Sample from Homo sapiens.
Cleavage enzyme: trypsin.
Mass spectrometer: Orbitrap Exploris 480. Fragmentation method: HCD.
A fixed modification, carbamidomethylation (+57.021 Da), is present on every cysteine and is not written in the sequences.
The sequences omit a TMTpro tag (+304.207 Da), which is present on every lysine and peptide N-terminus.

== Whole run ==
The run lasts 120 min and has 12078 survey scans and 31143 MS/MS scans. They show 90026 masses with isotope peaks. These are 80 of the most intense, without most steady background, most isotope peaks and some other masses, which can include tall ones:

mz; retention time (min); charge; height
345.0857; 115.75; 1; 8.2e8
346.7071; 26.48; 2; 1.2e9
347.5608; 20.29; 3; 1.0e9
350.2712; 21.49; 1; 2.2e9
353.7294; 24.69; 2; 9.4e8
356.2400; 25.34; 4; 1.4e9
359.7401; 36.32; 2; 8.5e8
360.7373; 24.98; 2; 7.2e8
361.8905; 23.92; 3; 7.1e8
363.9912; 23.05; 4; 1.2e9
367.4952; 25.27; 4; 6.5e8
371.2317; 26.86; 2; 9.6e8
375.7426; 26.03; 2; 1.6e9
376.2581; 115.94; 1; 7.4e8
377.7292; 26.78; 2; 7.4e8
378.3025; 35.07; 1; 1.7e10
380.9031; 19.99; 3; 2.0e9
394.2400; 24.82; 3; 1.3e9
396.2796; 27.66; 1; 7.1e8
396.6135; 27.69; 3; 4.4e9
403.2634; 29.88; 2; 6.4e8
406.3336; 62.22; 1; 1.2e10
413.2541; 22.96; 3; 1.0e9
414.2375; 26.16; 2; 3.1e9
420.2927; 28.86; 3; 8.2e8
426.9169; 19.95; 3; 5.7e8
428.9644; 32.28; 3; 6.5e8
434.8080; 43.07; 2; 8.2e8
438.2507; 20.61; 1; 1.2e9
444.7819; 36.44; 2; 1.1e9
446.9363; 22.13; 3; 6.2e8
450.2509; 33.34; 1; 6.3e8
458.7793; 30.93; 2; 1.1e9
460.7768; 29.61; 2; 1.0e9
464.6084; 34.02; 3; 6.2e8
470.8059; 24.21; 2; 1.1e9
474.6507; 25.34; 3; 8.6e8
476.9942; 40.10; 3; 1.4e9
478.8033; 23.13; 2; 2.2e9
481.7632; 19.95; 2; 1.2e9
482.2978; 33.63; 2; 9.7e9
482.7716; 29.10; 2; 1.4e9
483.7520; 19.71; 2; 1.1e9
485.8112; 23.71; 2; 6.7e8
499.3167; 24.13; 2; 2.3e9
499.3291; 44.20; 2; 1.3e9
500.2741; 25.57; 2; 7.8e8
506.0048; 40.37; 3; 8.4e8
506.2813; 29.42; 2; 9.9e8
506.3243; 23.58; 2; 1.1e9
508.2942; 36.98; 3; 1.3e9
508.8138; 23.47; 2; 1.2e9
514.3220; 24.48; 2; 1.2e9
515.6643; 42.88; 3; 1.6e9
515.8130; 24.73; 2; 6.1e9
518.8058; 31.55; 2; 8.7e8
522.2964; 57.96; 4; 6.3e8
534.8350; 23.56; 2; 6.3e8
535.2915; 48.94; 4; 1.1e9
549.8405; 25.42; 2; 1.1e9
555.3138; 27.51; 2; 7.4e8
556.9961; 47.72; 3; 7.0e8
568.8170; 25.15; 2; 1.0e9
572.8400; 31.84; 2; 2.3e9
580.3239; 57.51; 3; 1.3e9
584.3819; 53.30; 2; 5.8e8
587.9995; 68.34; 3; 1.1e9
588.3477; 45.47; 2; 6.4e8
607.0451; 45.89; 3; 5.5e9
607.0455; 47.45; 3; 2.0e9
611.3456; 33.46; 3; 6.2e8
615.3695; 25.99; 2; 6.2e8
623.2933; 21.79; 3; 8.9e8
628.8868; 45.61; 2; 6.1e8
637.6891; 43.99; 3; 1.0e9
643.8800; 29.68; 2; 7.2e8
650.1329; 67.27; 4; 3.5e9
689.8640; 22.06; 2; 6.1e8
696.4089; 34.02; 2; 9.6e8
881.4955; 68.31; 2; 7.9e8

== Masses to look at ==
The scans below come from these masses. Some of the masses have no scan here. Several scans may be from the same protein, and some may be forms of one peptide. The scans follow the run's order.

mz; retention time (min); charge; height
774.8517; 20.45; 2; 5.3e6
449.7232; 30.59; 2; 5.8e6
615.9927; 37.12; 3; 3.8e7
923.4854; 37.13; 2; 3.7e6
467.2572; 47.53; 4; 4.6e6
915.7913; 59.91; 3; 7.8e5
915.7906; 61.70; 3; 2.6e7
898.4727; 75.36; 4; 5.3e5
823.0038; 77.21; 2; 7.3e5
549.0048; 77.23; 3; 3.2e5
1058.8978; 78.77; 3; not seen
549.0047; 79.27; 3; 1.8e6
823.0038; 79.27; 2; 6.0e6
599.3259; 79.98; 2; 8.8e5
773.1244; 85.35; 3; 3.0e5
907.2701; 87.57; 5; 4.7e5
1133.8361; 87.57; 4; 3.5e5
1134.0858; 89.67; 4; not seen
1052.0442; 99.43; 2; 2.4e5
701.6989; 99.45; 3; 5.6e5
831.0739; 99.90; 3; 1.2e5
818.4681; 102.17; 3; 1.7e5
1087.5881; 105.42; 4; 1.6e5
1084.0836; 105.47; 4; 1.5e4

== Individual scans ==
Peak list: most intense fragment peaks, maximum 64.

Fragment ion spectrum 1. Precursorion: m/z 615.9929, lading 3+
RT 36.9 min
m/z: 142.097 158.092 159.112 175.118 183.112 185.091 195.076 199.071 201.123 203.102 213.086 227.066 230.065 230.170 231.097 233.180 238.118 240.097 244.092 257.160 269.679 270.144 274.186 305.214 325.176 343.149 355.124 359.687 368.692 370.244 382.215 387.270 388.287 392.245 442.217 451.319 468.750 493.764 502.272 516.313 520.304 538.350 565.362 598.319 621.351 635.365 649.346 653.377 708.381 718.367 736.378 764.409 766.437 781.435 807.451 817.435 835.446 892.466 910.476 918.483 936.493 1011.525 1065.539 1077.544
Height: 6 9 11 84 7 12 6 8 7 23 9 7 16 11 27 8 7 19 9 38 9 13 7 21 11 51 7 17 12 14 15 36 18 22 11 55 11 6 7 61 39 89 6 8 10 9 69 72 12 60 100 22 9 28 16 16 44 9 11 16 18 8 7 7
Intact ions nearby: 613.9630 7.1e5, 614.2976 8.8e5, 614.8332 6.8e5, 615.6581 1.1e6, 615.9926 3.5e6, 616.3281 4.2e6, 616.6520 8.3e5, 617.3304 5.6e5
Assignment: SQESVTEQDSK - very high
Source protein: Immunoglobulin kappa light chain (P0DOX7) (or a close relative)
Annotation: 451.32 (y(1)), 538.35 (y(2)), 269.68 (y(2)(2+)), 653.38 (y(3)), 781.44 (y(4)), 910.48 (y(5)), 1011.53 (y(6)), 392.25 (b(1)), 520.30 (b(2)), 649.35 (b(3)), 736.38 (b(4)), 835.45 (b(5)), 936.49 (b(6)), 1065.54 (b(7)), 635.37 (y(3)-H2O), 764.41 (y(4)-NH3), 382.22 (y(4)-H2O(2+)), 892.47 (y(5)-H2O), 718.37 (b(4)-H2O), 817.44 (b(5)-H2O), 918.48 (b(6)-H2O), 621.35 (a(3)), 708.38 (a(4)), 807.45 (a(5)), 183.11 (internal-VT-H2O), 201.12 (internal-VT), 203.10 (internal-TE-CO), 213.09 (internal-TE-H2O), 231.10 (internal-TE), 244.09 (internal-QD), 305.21 (tag ion)

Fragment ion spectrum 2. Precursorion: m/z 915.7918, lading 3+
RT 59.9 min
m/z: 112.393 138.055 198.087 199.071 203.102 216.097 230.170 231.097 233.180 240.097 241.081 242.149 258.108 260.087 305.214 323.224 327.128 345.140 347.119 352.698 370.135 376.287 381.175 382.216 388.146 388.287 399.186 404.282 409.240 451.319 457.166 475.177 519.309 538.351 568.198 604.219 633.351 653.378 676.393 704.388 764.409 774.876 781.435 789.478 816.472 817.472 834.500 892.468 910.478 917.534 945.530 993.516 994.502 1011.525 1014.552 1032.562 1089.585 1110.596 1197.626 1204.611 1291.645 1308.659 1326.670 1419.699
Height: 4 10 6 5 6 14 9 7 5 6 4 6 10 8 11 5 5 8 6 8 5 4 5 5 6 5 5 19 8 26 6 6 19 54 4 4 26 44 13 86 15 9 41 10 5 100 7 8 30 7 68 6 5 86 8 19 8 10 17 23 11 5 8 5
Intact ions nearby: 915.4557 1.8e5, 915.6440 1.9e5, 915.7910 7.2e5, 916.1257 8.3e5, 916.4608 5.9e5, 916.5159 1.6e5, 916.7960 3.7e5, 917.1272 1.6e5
Compared with scan 1, the neutral mass is about 899.40 Da heavier. Recurring here: scan 1's y(1), y(2), y(3), y(4), y(5) and y(6). Shifted by that mass: scan 1's b(1) to 1291.65 (b(10) here), b(2) to 1419.70 (b(11) here).
Assignment: VDNALQSGN[Deamidated]SQESVTEQDSK - very high
Source protein: Immunoglobulin kappa light chain (P0DOX7) (or a close relative)
Annotation: 451.32 (y(1)), 538.35 (y(2)), 653.38 (y(3)), 781.44 (y(4)), 910.48 (y(5)), 1011.53 (y(6)), 1110.60 (y(7)), 1197.63 (y(8)), 1326.67 (y(9)), 404.28 (b(1)), 519.31 (b(2)), 633.35 (b(3)), 704.39 (b(4)), 817.47 (b(5)), 945.53 (b(6)), 1032.56 (b(7)), 1089.59 (b(8)), 1204.61 (b(9)), 1291.65 (b(10)), 1419.70 (b(11)), 764.41 (y(4)-NH3), 382.22 (y(4)-H2O(2+)), 892.47 (y(5)-H2O), 993.52 (y(6)-H2O), 994.50 (y(6)-NH3), 1308.66 (y(9)-H2O), 1014.55 (b(7)-H2O), 376.29 (a(1)), 676.39 (a(4)), 789.48 (a(5)), 917.53 (a(6)), 198.09 (internal-QS-H2O), 203.10 (internal-TE-CO), 216.10 (internal-QS), 231.10 (internal-TE), 240.10 (internal-QE-H2O), 242.15 (internal-LQ), 258.11 (internal-QE), 260.09 (internal-SGN[Deamidated]), 327.13 (internal-SQE-H2O), 345.14 (internal-SQE), 347.12 (internal-SGN[Deamidated]S), 388.15 (internal-QSGN[Deamidated]), 305.21 (tag ion)

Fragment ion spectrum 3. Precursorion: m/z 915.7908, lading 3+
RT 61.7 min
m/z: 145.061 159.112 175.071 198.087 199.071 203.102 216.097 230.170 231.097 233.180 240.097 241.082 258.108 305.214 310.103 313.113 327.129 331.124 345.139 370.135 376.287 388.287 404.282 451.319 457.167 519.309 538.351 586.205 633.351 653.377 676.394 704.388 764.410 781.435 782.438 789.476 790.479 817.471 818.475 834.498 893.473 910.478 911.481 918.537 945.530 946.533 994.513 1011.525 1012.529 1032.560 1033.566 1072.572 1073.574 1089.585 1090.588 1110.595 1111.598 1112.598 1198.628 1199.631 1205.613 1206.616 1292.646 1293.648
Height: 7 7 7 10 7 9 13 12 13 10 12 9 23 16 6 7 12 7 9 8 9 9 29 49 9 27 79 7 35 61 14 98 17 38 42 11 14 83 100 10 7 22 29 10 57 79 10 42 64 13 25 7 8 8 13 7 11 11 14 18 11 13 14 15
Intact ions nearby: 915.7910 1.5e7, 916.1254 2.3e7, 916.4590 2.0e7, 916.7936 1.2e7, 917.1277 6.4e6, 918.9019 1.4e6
The same precursor as scan 2, but 2 min later. Shared peaks include scan 2's b(8), y(1), y(2), y(3), y(4), y(5), y(6) and y(7).
Assignment: VDNALQSGN[Deamidated]SQESVTEQDSK - low / VDNALQSGNSQ[Deamidated]ESVTEQDSK - low
Source protein: Immunoglobulin kappa light chain (P0DOX7) (or a close relative)
Annotation (first sequence): 451.32 (y(1)), 538.35 (y(2)), 653.38 (y(3)), 781.44 (y(4)), 910.48 (y(5)), 1011.53 (y(6)), 1110.60 (y(7)), 404.28 (b(1)), 519.31 (b(2)), 633.35 (b(3)), 704.39 (b(4)), 817.47 (b(5)), 945.53 (b(6)), 1032.56 (b(7)), 1089.59 (b(8)), 764.41 (y(4)-NH3), 376.29 (a(1)), 676.39 (a(4)), 789.48 (a(5)), 145.06 (internal-SG), 198.09 (internal-QS-H2O), 203.10 (internal-TE-CO), 216.10 (internal-QS), 231.10 (internal-TE), 240.10 (internal-QE-H2O), 258.11 (internal-QE), 313.11 (internal-N[Deamidated]SQ-H2O), 327.13 (internal-SQE-H2O), 331.12 (internal-N[Deamidated]SQ), 345.14 (internal-SQE), 305.21 (tag ion)

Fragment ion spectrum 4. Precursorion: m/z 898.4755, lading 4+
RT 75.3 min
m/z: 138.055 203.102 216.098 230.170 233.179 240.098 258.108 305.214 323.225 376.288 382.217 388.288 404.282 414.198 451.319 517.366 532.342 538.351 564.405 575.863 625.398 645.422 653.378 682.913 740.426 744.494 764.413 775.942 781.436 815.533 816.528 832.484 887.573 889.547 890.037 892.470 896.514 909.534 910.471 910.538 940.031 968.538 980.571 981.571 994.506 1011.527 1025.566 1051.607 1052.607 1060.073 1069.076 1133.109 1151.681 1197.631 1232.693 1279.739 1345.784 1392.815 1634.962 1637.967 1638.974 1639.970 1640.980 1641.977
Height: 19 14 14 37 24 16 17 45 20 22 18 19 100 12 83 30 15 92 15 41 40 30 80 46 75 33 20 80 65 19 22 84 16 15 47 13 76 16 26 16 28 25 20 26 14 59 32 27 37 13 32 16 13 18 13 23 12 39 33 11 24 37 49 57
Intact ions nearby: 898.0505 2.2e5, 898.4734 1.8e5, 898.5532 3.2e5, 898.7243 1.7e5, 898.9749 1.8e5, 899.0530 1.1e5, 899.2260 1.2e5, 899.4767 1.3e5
Compared with scan 2, the neutral mass is about 845.52 Da heavier. Shared peaks include that scan's b(1), y(1), y(2), y(3), y(4), y(5), y(6) and y(8).
Assignment: VQWKVDN[Deamidated]ALQSGNSQESVTEQDSK - very high
Source protein: Immunoglobulin kappa light chain (P0DOX7) (or a close relative)
Annotation: 451.32 (y(1)), 538.35 (y(2)), 653.38 (y(3)), 781.44 (y(4)), 910.47 (y(5)), 1011.53 (y(6)), 1197.63 (y(8)), 404.28 (b(1)), 532.34 (b(2)), 575.86 (b(4)(2+)), 625.40 (b(5)(2+)), 682.91 (b(6)(2+)), 740.43 (b(7)(2+)), 775.94 (b(8)(2+)), 832.48 (b(9)(2+)), 896.51 (b(10)(2+)), 940.03 (b(11)(2+)), 968.54 (b(12)(2+)), 1025.57 (b(13)(2+)), 1069.08 (b(14)(2+)), 1133.11 (b(15)(2+)), 764.41 (y(4)-NH3), 382.22 (y(4)-H2O(2+)), 892.47 (y(5)-H2O), 994.51 (y(6)-NH3), 1060.07 (b(14)-H2O(2+)), 376.29 (a(1)), 216.10 (internal-QS), 240.10 (internal-QE-H2O), 258.11 (internal-QE), 305.21 (tag ion)

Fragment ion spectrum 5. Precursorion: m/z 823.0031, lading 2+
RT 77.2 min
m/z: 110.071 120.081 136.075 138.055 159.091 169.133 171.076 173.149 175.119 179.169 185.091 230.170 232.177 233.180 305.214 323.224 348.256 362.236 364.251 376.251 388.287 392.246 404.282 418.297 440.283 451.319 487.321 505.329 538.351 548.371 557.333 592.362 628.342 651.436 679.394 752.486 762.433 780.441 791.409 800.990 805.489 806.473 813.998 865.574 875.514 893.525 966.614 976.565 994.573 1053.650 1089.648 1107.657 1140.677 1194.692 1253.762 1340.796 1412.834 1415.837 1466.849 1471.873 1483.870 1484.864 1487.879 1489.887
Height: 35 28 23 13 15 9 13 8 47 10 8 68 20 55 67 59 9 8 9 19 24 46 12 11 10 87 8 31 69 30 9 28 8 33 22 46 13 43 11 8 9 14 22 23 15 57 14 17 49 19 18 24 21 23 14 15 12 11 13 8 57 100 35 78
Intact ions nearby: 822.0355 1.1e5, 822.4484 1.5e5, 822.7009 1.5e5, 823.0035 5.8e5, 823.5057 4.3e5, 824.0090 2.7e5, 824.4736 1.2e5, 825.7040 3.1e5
Assignment: SLSSTLTLSK - very high
Source protein: Immunoglobulin kappa light chain (P0DOX7) (or a close relative)
Annotation: 451.32 (y(1)), 538.35 (y(2)), 651.44 (y(3)), 752.49 (y(4)), 865.57 (y(5)), 966.61 (y(6)), 1053.65 (y(7)), 1140.68 (y(8)), 1253.76 (y(9)), 392.25 (b(1)), 505.33 (b(2)), 592.36 (b(3)), 679.39 (b(4)), 780.44 (b(5)), 893.53 (b(6)), 994.57 (b(7)), 1107.66 (b(8)), 1194.69 (b(9)), 487.32 (b(2)-H2O), 762.43 (b(5)-H2O), 875.51 (b(6)-H2O), 976.57 (b(7)-H2O), 1089.65 (b(8)-H2O), 364.25 (a(1)), 814.00 (parent-H2O(2+)), 305.21 (tag ion)

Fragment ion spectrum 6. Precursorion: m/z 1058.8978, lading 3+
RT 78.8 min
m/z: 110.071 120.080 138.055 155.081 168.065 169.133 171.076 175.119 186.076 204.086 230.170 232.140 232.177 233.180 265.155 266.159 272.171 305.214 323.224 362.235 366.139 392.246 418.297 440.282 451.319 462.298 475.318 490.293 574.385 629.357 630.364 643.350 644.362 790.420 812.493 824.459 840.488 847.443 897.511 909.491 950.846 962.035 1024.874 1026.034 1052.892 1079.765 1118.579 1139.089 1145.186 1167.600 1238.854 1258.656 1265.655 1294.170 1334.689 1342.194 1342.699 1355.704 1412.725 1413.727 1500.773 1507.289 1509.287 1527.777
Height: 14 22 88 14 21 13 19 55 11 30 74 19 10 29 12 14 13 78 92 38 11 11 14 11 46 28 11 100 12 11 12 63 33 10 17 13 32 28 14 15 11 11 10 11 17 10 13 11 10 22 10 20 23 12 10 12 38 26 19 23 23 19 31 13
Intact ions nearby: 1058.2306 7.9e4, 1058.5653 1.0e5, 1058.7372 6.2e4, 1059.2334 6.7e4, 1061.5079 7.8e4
Assignment: no peptide assigned

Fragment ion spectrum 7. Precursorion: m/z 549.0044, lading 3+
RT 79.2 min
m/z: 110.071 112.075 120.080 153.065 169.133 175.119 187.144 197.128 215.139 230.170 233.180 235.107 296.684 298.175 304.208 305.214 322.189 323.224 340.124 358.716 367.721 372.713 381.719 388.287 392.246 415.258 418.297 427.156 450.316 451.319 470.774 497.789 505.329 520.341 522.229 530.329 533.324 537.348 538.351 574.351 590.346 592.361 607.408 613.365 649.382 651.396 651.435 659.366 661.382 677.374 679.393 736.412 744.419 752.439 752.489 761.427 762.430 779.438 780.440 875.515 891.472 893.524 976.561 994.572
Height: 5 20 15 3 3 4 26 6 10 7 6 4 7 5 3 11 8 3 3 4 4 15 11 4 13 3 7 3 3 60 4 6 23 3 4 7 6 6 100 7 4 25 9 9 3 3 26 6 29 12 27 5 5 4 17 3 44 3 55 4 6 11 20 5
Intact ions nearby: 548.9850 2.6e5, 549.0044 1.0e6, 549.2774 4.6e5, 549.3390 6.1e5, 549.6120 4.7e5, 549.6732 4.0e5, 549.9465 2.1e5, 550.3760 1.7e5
Same neutral mass as scan 5, at another charge, but 2 min later. The peaks in common include that scan's b(4), b(5), b(6), b(7), y(1), y(2), y(3) and y(4).
Assignment: SLSSTLTLSK - very high
Source protein: Immunoglobulin kappa light chain (P0DOX7) (or a close relative)
Annotation: 451.32 (y(1)), 538.35 (y(2)), 651.44 (y(3)), 752.49 (y(4)), 392.25 (b(1)), 505.33 (b(2)), 592.36 (b(3)), 679.39 (b(4)), 780.44 (b(5)), 893.52 (b(6)), 994.57 (b(7)), 520.34 (y(2)-H2O), 574.35 (b(3)-H2O), 661.38 (b(4)-H2O), 762.43 (b(5)-H2O), 875.52 (b(6)-H2O), 976.56 (b(7)-H2O), 651.40 (a(4)), 187.14 (internal-TL-CO), 197.13 (internal-TL-H2O), 215.14 (internal-TL), 415.26 (internal-LTLS), 305.21 (tag ion)

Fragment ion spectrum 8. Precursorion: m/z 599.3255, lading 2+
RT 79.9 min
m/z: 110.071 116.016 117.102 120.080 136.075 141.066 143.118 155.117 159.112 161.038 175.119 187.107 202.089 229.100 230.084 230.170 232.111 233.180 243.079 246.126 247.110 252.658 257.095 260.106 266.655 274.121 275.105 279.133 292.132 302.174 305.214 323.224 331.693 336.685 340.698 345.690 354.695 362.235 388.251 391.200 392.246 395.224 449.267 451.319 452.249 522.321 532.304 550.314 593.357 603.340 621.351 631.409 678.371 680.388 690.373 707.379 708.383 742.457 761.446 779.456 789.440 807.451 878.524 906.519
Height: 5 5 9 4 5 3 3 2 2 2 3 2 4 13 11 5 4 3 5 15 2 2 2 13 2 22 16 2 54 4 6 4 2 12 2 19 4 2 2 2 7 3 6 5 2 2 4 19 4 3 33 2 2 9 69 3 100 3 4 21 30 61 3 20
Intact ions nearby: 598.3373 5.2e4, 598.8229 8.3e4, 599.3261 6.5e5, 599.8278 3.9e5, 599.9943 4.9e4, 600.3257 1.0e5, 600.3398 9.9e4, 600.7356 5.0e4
Assignment: SGTASVVCL - very high
Source protein: Immunoglobulin kappa light chain (P0DOX7) (or a close relative)
Annotation: 292.13 (y(2)), 391.20 (y(3)), 392.25 (b(1)), 449.27 (b(2)), 550.31 (b(3)), 621.35 (b(4)), 708.38 (b(5)), 807.45 (b(6)), 906.52 (b(7)), 274.12 (y(2)-H2O), 532.30 (b(3)-H2O), 603.34 (b(4)-H2O), 690.37 (b(5)-H2O), 789.44 (b(6)-H2O), 522.32 (a(3)), 593.36 (a(4)), 680.39 (a(5)), 779.46 (a(6)), 878.52 (a(7)), 159.11 (internal-SV-CO), 187.11 (internal-SV), 232.11 (internal-VC-CO), 260.11 (internal-VC), 305.21 (tag ion)

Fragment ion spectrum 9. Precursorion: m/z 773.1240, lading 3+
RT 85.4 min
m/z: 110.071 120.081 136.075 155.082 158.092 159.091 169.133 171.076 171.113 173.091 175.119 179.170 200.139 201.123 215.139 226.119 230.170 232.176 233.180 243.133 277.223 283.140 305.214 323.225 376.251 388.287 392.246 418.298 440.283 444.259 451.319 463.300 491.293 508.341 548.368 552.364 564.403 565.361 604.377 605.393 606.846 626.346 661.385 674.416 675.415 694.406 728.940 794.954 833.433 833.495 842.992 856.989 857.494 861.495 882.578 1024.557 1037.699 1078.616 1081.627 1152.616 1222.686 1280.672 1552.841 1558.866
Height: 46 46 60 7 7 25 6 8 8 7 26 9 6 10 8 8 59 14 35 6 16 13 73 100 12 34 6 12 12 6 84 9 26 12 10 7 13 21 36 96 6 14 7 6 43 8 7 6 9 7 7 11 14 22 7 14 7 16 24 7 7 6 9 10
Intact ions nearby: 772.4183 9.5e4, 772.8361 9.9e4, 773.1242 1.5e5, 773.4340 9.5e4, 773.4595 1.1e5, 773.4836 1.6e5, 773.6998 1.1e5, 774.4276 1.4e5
Assignment: WLAWYQQKPGK - very high
Source protein: Immunoglobulin kappa light chain (P0DOX7) (or a close relative)
Annotation: 451.32 (y(1)), 508.34 (y(2)), 605.39 (y(3)), 1037.70 (y(4)), 728.94 (y(7)(2+)), 857.49 (y(9)(2+)), 491.29 (b(1)), 604.38 (b(2)), 675.42 (b(3)), 861.50 (b(4)), 1024.56 (b(5)), 1152.62 (b(6)), 1280.67 (b(7)), 856.99 (b(8)(2+)), 463.30 (a(1)), 833.50 (a(4)), 136.08 (imm Y), 159.09 (imm W), 305.21 (tag ion)

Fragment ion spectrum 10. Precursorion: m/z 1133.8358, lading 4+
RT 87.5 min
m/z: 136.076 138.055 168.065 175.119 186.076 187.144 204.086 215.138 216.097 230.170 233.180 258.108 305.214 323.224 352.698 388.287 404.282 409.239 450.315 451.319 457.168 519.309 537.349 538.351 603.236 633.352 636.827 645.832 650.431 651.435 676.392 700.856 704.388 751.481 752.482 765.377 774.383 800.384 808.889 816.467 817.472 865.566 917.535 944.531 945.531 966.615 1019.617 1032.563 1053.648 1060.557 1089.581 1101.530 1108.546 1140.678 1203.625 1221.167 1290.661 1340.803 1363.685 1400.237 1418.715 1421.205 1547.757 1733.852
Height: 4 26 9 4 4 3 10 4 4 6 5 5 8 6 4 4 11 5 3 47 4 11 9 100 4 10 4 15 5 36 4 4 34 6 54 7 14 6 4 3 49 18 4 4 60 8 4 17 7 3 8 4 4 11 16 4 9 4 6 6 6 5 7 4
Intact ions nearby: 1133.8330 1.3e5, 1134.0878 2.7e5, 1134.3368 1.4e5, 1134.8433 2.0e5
Relative to scan 5, this peptide measures about 2887.32 Da heavier. The peaks in common include that scan's y(1), y(2), y(3), y(4), y(5), y(6), y(7) and y(8).
Assignment: VDNALQSGNSQESVTEQDSKDSTYSLSSTLTLSK - very high
Source protein: Immunoglobulin kappa light chain (P0DOX7) (or a close relative)
Annotation: 451.32 (y(1)), 538.35 (y(2)), 651.44 (y(3)), 752.48 (y(4)), 865.57 (y(5)), 966.62 (y(6)), 1053.65 (y(7)), 1140.68 (y(8)), 1340.80 (y(10)), 1221.17 (y(17)(2+)), 1400.24 (y(20)(2+)), 404.28 (b(1)), 519.31 (b(2)), 633.35 (b(3)), 704.39 (b(4)), 817.47 (b(5)), 945.53 (b(6)), 1032.56 (b(7)), 1089.58 (b(8)), 1203.63 (b(9)), 1290.66 (b(10)), 1418.72 (b(11)), 1547.76 (b(12)), 1733.85 (b(14)), 1363.69 (b(20)(2+)), 1421.21 (b(21)(2+)), 676.39 (a(4)), 917.54 (a(6)), 187.14 (internal-TL-CO), 215.14 (internal-TL), 216.10 (internal-QS), 258.11 (internal-QE), 136.08 (imm Y), 305.21 (tag ion)

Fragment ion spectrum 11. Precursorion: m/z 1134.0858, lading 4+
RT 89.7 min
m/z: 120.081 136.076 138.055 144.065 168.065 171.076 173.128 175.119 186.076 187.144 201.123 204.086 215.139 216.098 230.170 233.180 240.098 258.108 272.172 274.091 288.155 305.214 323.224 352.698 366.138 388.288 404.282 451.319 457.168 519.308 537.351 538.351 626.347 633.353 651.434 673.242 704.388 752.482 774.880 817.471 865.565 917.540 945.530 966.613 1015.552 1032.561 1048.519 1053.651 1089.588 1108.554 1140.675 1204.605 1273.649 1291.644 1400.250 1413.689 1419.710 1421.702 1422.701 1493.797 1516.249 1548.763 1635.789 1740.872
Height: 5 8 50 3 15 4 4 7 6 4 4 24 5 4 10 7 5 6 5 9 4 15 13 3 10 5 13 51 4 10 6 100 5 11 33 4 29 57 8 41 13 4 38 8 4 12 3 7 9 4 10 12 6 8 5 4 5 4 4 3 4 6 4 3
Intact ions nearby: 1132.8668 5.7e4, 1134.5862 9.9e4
Compared with scan 10, the neutral mass is about 1.00 Da heavier. Shared peaks include scan 10's y(2), y(3), y(4), y(5), y(6), y(7), y(8) and y(20)(2+). Shifted by that mass, divided by the ion's charge: scan 10's b(9) to 1204.61, b(10) to 1291.64, b(11) to 1419.71, b(21)(2+) to 1421.70.
Assignment: VDNALQSGN[Deamidated]SQESVTEQDSKDSTYSLSSTLTLSK - very high
Source protein: Immunoglobulin kappa light chain (P0DOX7) (or a close relative)
Annotation: 451.32 (y(1)), 538.35 (y(2)), 651.43 (y(3)), 752.48 (y(4)), 865.57 (y(5)), 966.61 (y(6)), 1053.65 (y(7)), 1140.68 (y(8)), 1400.25 (y(20)(2+)), 404.28 (b(1)), 519.31 (b(2)), 633.35 (b(3)), 704.39 (b(4)), 817.47 (b(5)), 945.53 (b(6)), 1032.56 (b(7)), 1089.59 (b(8)), 1204.61 (b(9)), 1291.64 (b(10)), 1419.71 (b(11)), 1635.79 (b(13)), 1421.70 (b(21)(2+)), 917.54 (a(6)), 173.13 (internal-VT-CO), 187.14 (internal-TL-CO), 201.12 (internal-VT), 215.14 (internal-TL), 216.10 (internal-QS), 240.10 (internal-QE-H2O), 258.11 (internal-QE), 288.16 (internal-SVT), 136.08 (imm Y), 305.21 (tag ion)

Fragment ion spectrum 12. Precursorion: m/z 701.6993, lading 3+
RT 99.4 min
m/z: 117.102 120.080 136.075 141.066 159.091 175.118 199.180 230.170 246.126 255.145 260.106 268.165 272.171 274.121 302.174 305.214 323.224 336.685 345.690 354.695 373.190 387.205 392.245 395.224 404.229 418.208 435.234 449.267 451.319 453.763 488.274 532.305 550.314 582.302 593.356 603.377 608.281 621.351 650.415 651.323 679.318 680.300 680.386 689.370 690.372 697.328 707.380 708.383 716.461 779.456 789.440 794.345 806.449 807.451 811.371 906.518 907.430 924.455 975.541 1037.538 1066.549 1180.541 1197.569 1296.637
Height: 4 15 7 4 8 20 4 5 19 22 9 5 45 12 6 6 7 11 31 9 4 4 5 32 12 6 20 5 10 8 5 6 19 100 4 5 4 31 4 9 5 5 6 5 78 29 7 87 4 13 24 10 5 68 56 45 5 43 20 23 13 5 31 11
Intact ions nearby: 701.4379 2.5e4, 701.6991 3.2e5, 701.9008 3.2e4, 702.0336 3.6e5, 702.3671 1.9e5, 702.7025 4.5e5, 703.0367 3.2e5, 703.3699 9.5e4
Compared with scan 8, this peptide measures about 905.44 Da heavier. The peaks in common include scan 8's b(1), b(2), b(3), b(4), b(5), b(6) and b(7). Moved by the same mass: that scan's y(2) to 1197.57 (y(9) here), y(3) to 1296.64 (y(10) here).
Assignment: SGTASVVCLLNN[Deamidated]FYPR - very high
Source protein: Immunoglobulin kappa light chain (P0DOX7) (or a close relative)
Annotation: 175.12 (y(1)), 272.17 (y(2)), 435.23 (y(3)), 582.30 (y(4)), 697.33 (y(5)), 811.37 (y(6)), 924.46 (y(7)), 1037.54 (y(8)), 1197.57 (y(9)), 1296.64 (y(10)), 392.25 (b(1)), 449.27 (b(2)), 550.31 (b(3)), 621.35 (b(4)), 708.38 (b(5)), 807.45 (b(6)), 906.52 (b(7)), 1066.55 (b(8)), 255.15 (y(2)-NH3), 418.21 (y(3)-NH3), 680.30 (y(5)-NH3), 794.35 (y(6)-NH3), 907.43 (y(7)-NH3), 1180.54 (y(9)-NH3), 532.31 (b(3)-H2O), 690.37 (b(5)-H2O), 789.44 (b(6)-H2O), 593.36 (a(4)), 680.39 (a(5)), 779.46 (a(6)), 246.13 (internal-CL-CO), 260.11 (internal-VC), 274.12 (internal-CL), 373.19 (internal-VCL), 387.21 (internal-CLL), 120.08 (imm F), 136.08 (imm Y), 305.21 (tag ion)

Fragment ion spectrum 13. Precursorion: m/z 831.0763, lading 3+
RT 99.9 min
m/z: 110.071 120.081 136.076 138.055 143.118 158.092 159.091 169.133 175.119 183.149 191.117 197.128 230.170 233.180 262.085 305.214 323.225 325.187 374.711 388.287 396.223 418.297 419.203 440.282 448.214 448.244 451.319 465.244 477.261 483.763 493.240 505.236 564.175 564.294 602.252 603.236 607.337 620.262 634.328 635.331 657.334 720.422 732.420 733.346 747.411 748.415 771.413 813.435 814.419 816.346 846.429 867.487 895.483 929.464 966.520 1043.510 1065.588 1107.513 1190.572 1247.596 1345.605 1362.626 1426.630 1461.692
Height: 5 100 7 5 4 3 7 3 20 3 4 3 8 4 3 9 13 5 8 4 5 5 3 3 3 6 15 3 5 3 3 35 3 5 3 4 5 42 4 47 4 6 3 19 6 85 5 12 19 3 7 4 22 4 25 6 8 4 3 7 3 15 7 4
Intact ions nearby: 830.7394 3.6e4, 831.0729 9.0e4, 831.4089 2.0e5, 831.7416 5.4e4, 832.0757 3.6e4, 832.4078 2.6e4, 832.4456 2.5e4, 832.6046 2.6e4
Assignment: GDSALFAVN[Deamidated]GFNM[Oxidation]LIN[Deamidated]GGSER - high / GDSALFAVNGFNM[Oxidation]LIN[Deamidated]GGSER at M+1 - very low
Source protein: Microtubule-associated protein 1B (MAP1B, P46821)
Annotation (first sequence): 175.12 (y(1)), 448.21 (y(4)), 505.24 (y(5)), 620.26 (y(6)), 733.35 (y(7)), 846.43 (y(8)), 1107.51 (y(10)), 1426.63 (y(13)), 477.26 (b(2)), 564.29 (b(3)), 635.33 (b(4)), 748.42 (b(5)), 895.48 (b(6)), 966.52 (b(7)), 1065.59 (b(8)), 158.09 (y(1)-NH3), 602.25 (y(6)-H2O), 603.24 (y(6)-NH3), 929.46 (y(9)-CH4SO), 1043.51 (y(10)-CH4SO), 1190.57 (y(11)-CH4SO), 1247.60 (y(12)-CH4SO), 1362.63 (y(13)-CH4SO), 1461.69 (y(14)-CH4SO), 607.34 (a(4)), 720.42 (a(5)), 867.49 (a(6)), 262.09 (internal-NM[Oxidation]), 120.08 (imm F), 305.21 (tag ion)

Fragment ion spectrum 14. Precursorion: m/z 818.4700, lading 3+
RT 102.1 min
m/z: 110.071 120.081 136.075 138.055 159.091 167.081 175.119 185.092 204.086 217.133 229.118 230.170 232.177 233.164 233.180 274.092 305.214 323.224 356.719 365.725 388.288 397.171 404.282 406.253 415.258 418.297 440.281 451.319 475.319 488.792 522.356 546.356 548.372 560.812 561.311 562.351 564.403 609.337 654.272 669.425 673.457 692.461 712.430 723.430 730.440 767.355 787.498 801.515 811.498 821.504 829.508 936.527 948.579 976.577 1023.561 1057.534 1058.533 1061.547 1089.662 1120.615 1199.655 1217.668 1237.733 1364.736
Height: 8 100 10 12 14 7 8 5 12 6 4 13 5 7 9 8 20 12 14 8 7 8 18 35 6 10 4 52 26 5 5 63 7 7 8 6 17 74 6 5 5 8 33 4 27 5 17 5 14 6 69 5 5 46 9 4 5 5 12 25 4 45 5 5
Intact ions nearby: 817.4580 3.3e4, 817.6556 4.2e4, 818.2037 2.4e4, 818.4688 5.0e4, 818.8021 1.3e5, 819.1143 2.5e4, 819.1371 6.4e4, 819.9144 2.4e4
Assignment: VAAPSVFIFPPSDEQLK - very high
Source protein: Immunoglobulin kappa light chain (P0DOX7) (or a close relative)
Annotation: 451.32 (y(1)), 564.40 (y(2)), 692.46 (y(3)), 821.50 (y(4)), 936.53 (y(5)), 1023.56 (y(6)), 1120.62 (y(7)), 560.81 (y(7)(2+)), 1217.67 (y(8)), 609.34 (y(8)(2+)), 1364.74 (y(9)), 404.28 (b(1)), 475.32 (b(2)), 546.36 (b(3)), 730.44 (b(5)), 829.51 (b(6)), 976.58 (b(7)), 1089.66 (b(8)), 1199.66 (y(8)-H2O), 712.43 (b(5)-H2O), 811.50 (b(6)-H2O), 801.52 (a(6)), 948.58 (a(7)), 167.08 (internal-PS-H2O), 185.09 (internal-PS), 397.17 (internal-PPSD), 654.27 (internal-PPSDEQ), 120.08 (imm F), 305.21 (tag ion), 561.31 (y(7)(2+) iso1)

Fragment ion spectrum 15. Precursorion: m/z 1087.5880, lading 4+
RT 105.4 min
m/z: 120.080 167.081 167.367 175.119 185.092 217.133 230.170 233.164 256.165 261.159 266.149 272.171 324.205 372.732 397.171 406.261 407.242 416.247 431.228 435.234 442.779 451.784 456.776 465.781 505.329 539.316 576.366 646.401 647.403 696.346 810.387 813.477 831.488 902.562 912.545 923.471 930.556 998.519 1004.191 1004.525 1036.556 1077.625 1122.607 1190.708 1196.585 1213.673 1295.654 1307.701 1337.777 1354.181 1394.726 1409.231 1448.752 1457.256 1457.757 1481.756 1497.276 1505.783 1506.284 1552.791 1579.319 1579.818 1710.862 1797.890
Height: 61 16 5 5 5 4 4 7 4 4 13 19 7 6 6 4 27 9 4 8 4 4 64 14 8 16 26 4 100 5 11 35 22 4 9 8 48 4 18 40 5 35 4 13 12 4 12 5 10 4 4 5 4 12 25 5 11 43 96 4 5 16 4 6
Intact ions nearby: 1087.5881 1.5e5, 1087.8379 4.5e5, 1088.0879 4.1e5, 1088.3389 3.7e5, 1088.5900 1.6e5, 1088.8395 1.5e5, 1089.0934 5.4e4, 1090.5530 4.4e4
Compared with scan 12, the neutral mass is about 2244.25 Da heavier. The peaks in common include scan 12's y(1), y(2) and y(3).
Assignment: TVAAPSVFIFPPSDE[Methyl]QLKSGTASVVCLLNNFYPR - moderate / TVAAPSVFIFPPSD[Methyl]EQLKSGTASVVCLLNNFYPR - very low
Source protein: Immunoglobulin kappa light chain (P0DOX7) (or a close relative)
Annotation (first sequence): 175.12 (y(1)), 272.17 (y(2)), 435.23 (y(3)), 696.35 (y(5)), 810.39 (y(6)), 923.47 (y(7)), 1036.56 (y(8)), 1196.59 (y(9)), 1295.65 (y(10)), 1394.73 (y(11)), 1481.76 (y(12)), 1552.79 (y(13)), 1710.86 (y(15)), 1797.89 (y(16)), 1307.70 (y(20)(2+)), 1457.26 (y(23)(2+)), 1505.78 (y(24)(2+)), 1004.19 (y(24)(3+)), 1579.32 (y(25)(2+)), 406.26 (b(1)), 505.33 (b(2)), 576.37 (b(3)), 647.40 (b(4)), 831.49 (b(6)), 930.56 (b(7)), 1077.63 (b(8)), 1190.71 (b(9)), 1337.78 (b(10)), 1448.75 (y(23)-NH3(2+)), 1497.28 (y(24)-NH3(2+)), 813.48 (b(6)-H2O), 912.55 (b(7)-H2O), 902.56 (a(7)), 167.08 (internal-PS-H2O), 185.09 (internal-PS), 233.16 (internal-FI-CO), 261.16 (internal-FI), 397.17 (internal-PPSD), 431.23 (internal-PSVF), 120.08 (imm F), 1004.53 (y(24)(3+) iso1), 1457.76 (y(23)(2+) iso1), 1506.28 (y(24)(2+) iso1), 1579.82 (y(25)(2+) iso1)

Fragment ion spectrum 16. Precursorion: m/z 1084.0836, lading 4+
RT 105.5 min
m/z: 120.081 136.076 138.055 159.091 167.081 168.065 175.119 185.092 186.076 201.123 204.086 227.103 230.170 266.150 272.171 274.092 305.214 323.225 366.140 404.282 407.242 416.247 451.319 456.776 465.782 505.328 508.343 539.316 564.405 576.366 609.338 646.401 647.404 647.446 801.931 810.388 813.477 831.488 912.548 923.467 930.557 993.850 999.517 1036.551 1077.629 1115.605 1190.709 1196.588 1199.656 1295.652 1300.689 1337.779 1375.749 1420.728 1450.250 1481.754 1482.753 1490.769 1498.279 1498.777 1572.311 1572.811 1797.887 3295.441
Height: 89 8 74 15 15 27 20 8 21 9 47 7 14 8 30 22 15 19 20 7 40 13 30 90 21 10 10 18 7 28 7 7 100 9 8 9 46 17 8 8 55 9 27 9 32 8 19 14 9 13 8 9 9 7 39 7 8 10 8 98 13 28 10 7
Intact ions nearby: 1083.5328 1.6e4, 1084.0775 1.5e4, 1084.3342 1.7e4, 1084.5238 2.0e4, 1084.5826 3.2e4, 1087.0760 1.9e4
Assignment: TVAAPSVFIFPPSDEQLKSGTASVVCLLNNFYPR - very high
Source protein: Immunoglobulin kappa light chain (P0DOX7) (or a close relative)
Annotation: 175.12 (y(1)), 272.17 (y(2)), 810.39 (y(6)), 923.47 (y(7)), 1036.55 (y(8)), 1196.59 (y(9)), 1295.65 (y(10)), 1481.75 (y(12)), 1797.89 (y(16)), 1115.61 (y(17)(2+)), 1300.69 (y(20)(2+)), 1450.25 (y(23)(2+)), 1498.78 (y(24)(2+)), 999.52 (y(24)(3+)), 1572.31 (y(25)(2+)), 505.33 (b(2)), 576.37 (b(3)), 647.40 (b(4)), 831.49 (b(6)), 930.56 (b(7)), 1077.63 (b(8)), 1190.71 (b(9)), 1337.78 (b(10)), 813.48 (b(6)-H2O), 912.55 (b(7)-H2O), 167.08 (internal-PS-H2O), 185.09 (internal-PS), 120.08 (imm F), 136.08 (imm Y), 305.21 (tag ion), 1482.75 (y(12) iso1), 1572.81 (y(25)(2+) iso1)

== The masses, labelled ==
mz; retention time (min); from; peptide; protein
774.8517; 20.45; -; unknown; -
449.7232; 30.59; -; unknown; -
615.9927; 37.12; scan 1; SQESVTEQDSK; Immunoglobulin kappa light chain (P0DOX7) (or a close relative)
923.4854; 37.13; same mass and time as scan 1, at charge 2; SQESVTEQDSK; Immunoglobulin kappa light chain (P0DOX7) (or a close relative)
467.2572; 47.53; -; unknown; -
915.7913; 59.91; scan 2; VDNALQSGN[Deamidated]SQESVTEQDSK; Immunoglobulin kappa light chain (P0DOX7) (or a close relative)
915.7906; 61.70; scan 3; VDNALQSGN[Deamidated]SQESVTEQDSK (site uncertain); Immunoglobulin kappa light chain (P0DOX7) (or a close relative)
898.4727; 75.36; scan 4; VQWKVDN[Deamidated]ALQSGNSQESVTEQDSK; Immunoglobulin kappa light chain (P0DOX7) (or a close relative)
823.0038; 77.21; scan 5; SLSSTLTLSK; Immunoglobulin kappa light chain (P0DOX7) (or a close relative)
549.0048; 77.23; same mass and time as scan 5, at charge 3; SLSSTLTLSK; Immunoglobulin kappa light chain (P0DOX7) (or a close relative)
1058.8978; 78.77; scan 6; unknown; -
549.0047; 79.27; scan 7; SLSSTLTLSK; Immunoglobulin kappa light chain (P0DOX7) (or a close relative)
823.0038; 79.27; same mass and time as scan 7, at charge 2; SLSSTLTLSK; Immunoglobulin kappa light chain (P0DOX7) (or a close relative)
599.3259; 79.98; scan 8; SGTASVVCL; Immunoglobulin kappa light chain (P0DOX7) (or a close relative)
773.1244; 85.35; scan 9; WLAWYQQKPGK; Immunoglobulin kappa light chain (P0DOX7) (or a close relative)
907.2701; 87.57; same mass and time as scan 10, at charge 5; VDNALQSGNSQESVTEQDSKDSTYSLSSTLTLSK; Immunoglobulin kappa light chain (P0DOX7) (or a close relative)
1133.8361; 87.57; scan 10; VDNALQSGNSQESVTEQDSKDSTYSLSSTLTLSK; Immunoglobulin kappa light chain (P0DOX7) (or a close relative)
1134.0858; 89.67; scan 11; VDNALQSGN[Deamidated]SQESVTEQDSKDSTYSLSSTLTLSK; Immunoglobulin kappa light chain (P0DOX7) (or a close relative)
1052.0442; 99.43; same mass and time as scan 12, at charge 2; SGTASVVCLLNN[Deamidated]FYPR; Immunoglobulin kappa light chain (P0DOX7) (or a close relative)
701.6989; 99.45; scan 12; SGTASVVCLLNN[Deamidated]FYPR; Immunoglobulin kappa light chain (P0DOX7) (or a close relative)
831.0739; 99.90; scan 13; GDSALFAVN[Deamidated]GFNM[Oxidation]LIN[Deamidated]GGSER; MAP1B
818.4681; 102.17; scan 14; VAAPSVFIFPPSDEQLK; Immunoglobulin kappa light chain (P0DOX7) (or a close relative)
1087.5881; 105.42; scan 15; TVAAPSVFIFPPSDE[Methyl]QLKSGTASVVCLLNNFYPR (site uncertain); Immunoglobulin kappa light chain (P0DOX7) (or a close relative)
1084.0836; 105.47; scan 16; TVAAPSVFIFPPSDEQLKSGTASVVCLLNNFYPR; Immunoglobulin kappa light chain (P0DOX7) (or a close relative)

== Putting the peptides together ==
- Scans 1, 2, 3, 4, 5, 7, 8, 9, 10, 11, 12, 14, 15 and 16: 10 peptides of Immunoglobulin kappa light chain (P0DOX7). These scans cover residues 32-42, 109-142 and 146-183 of its 214 residues. Each could also come from a close relative.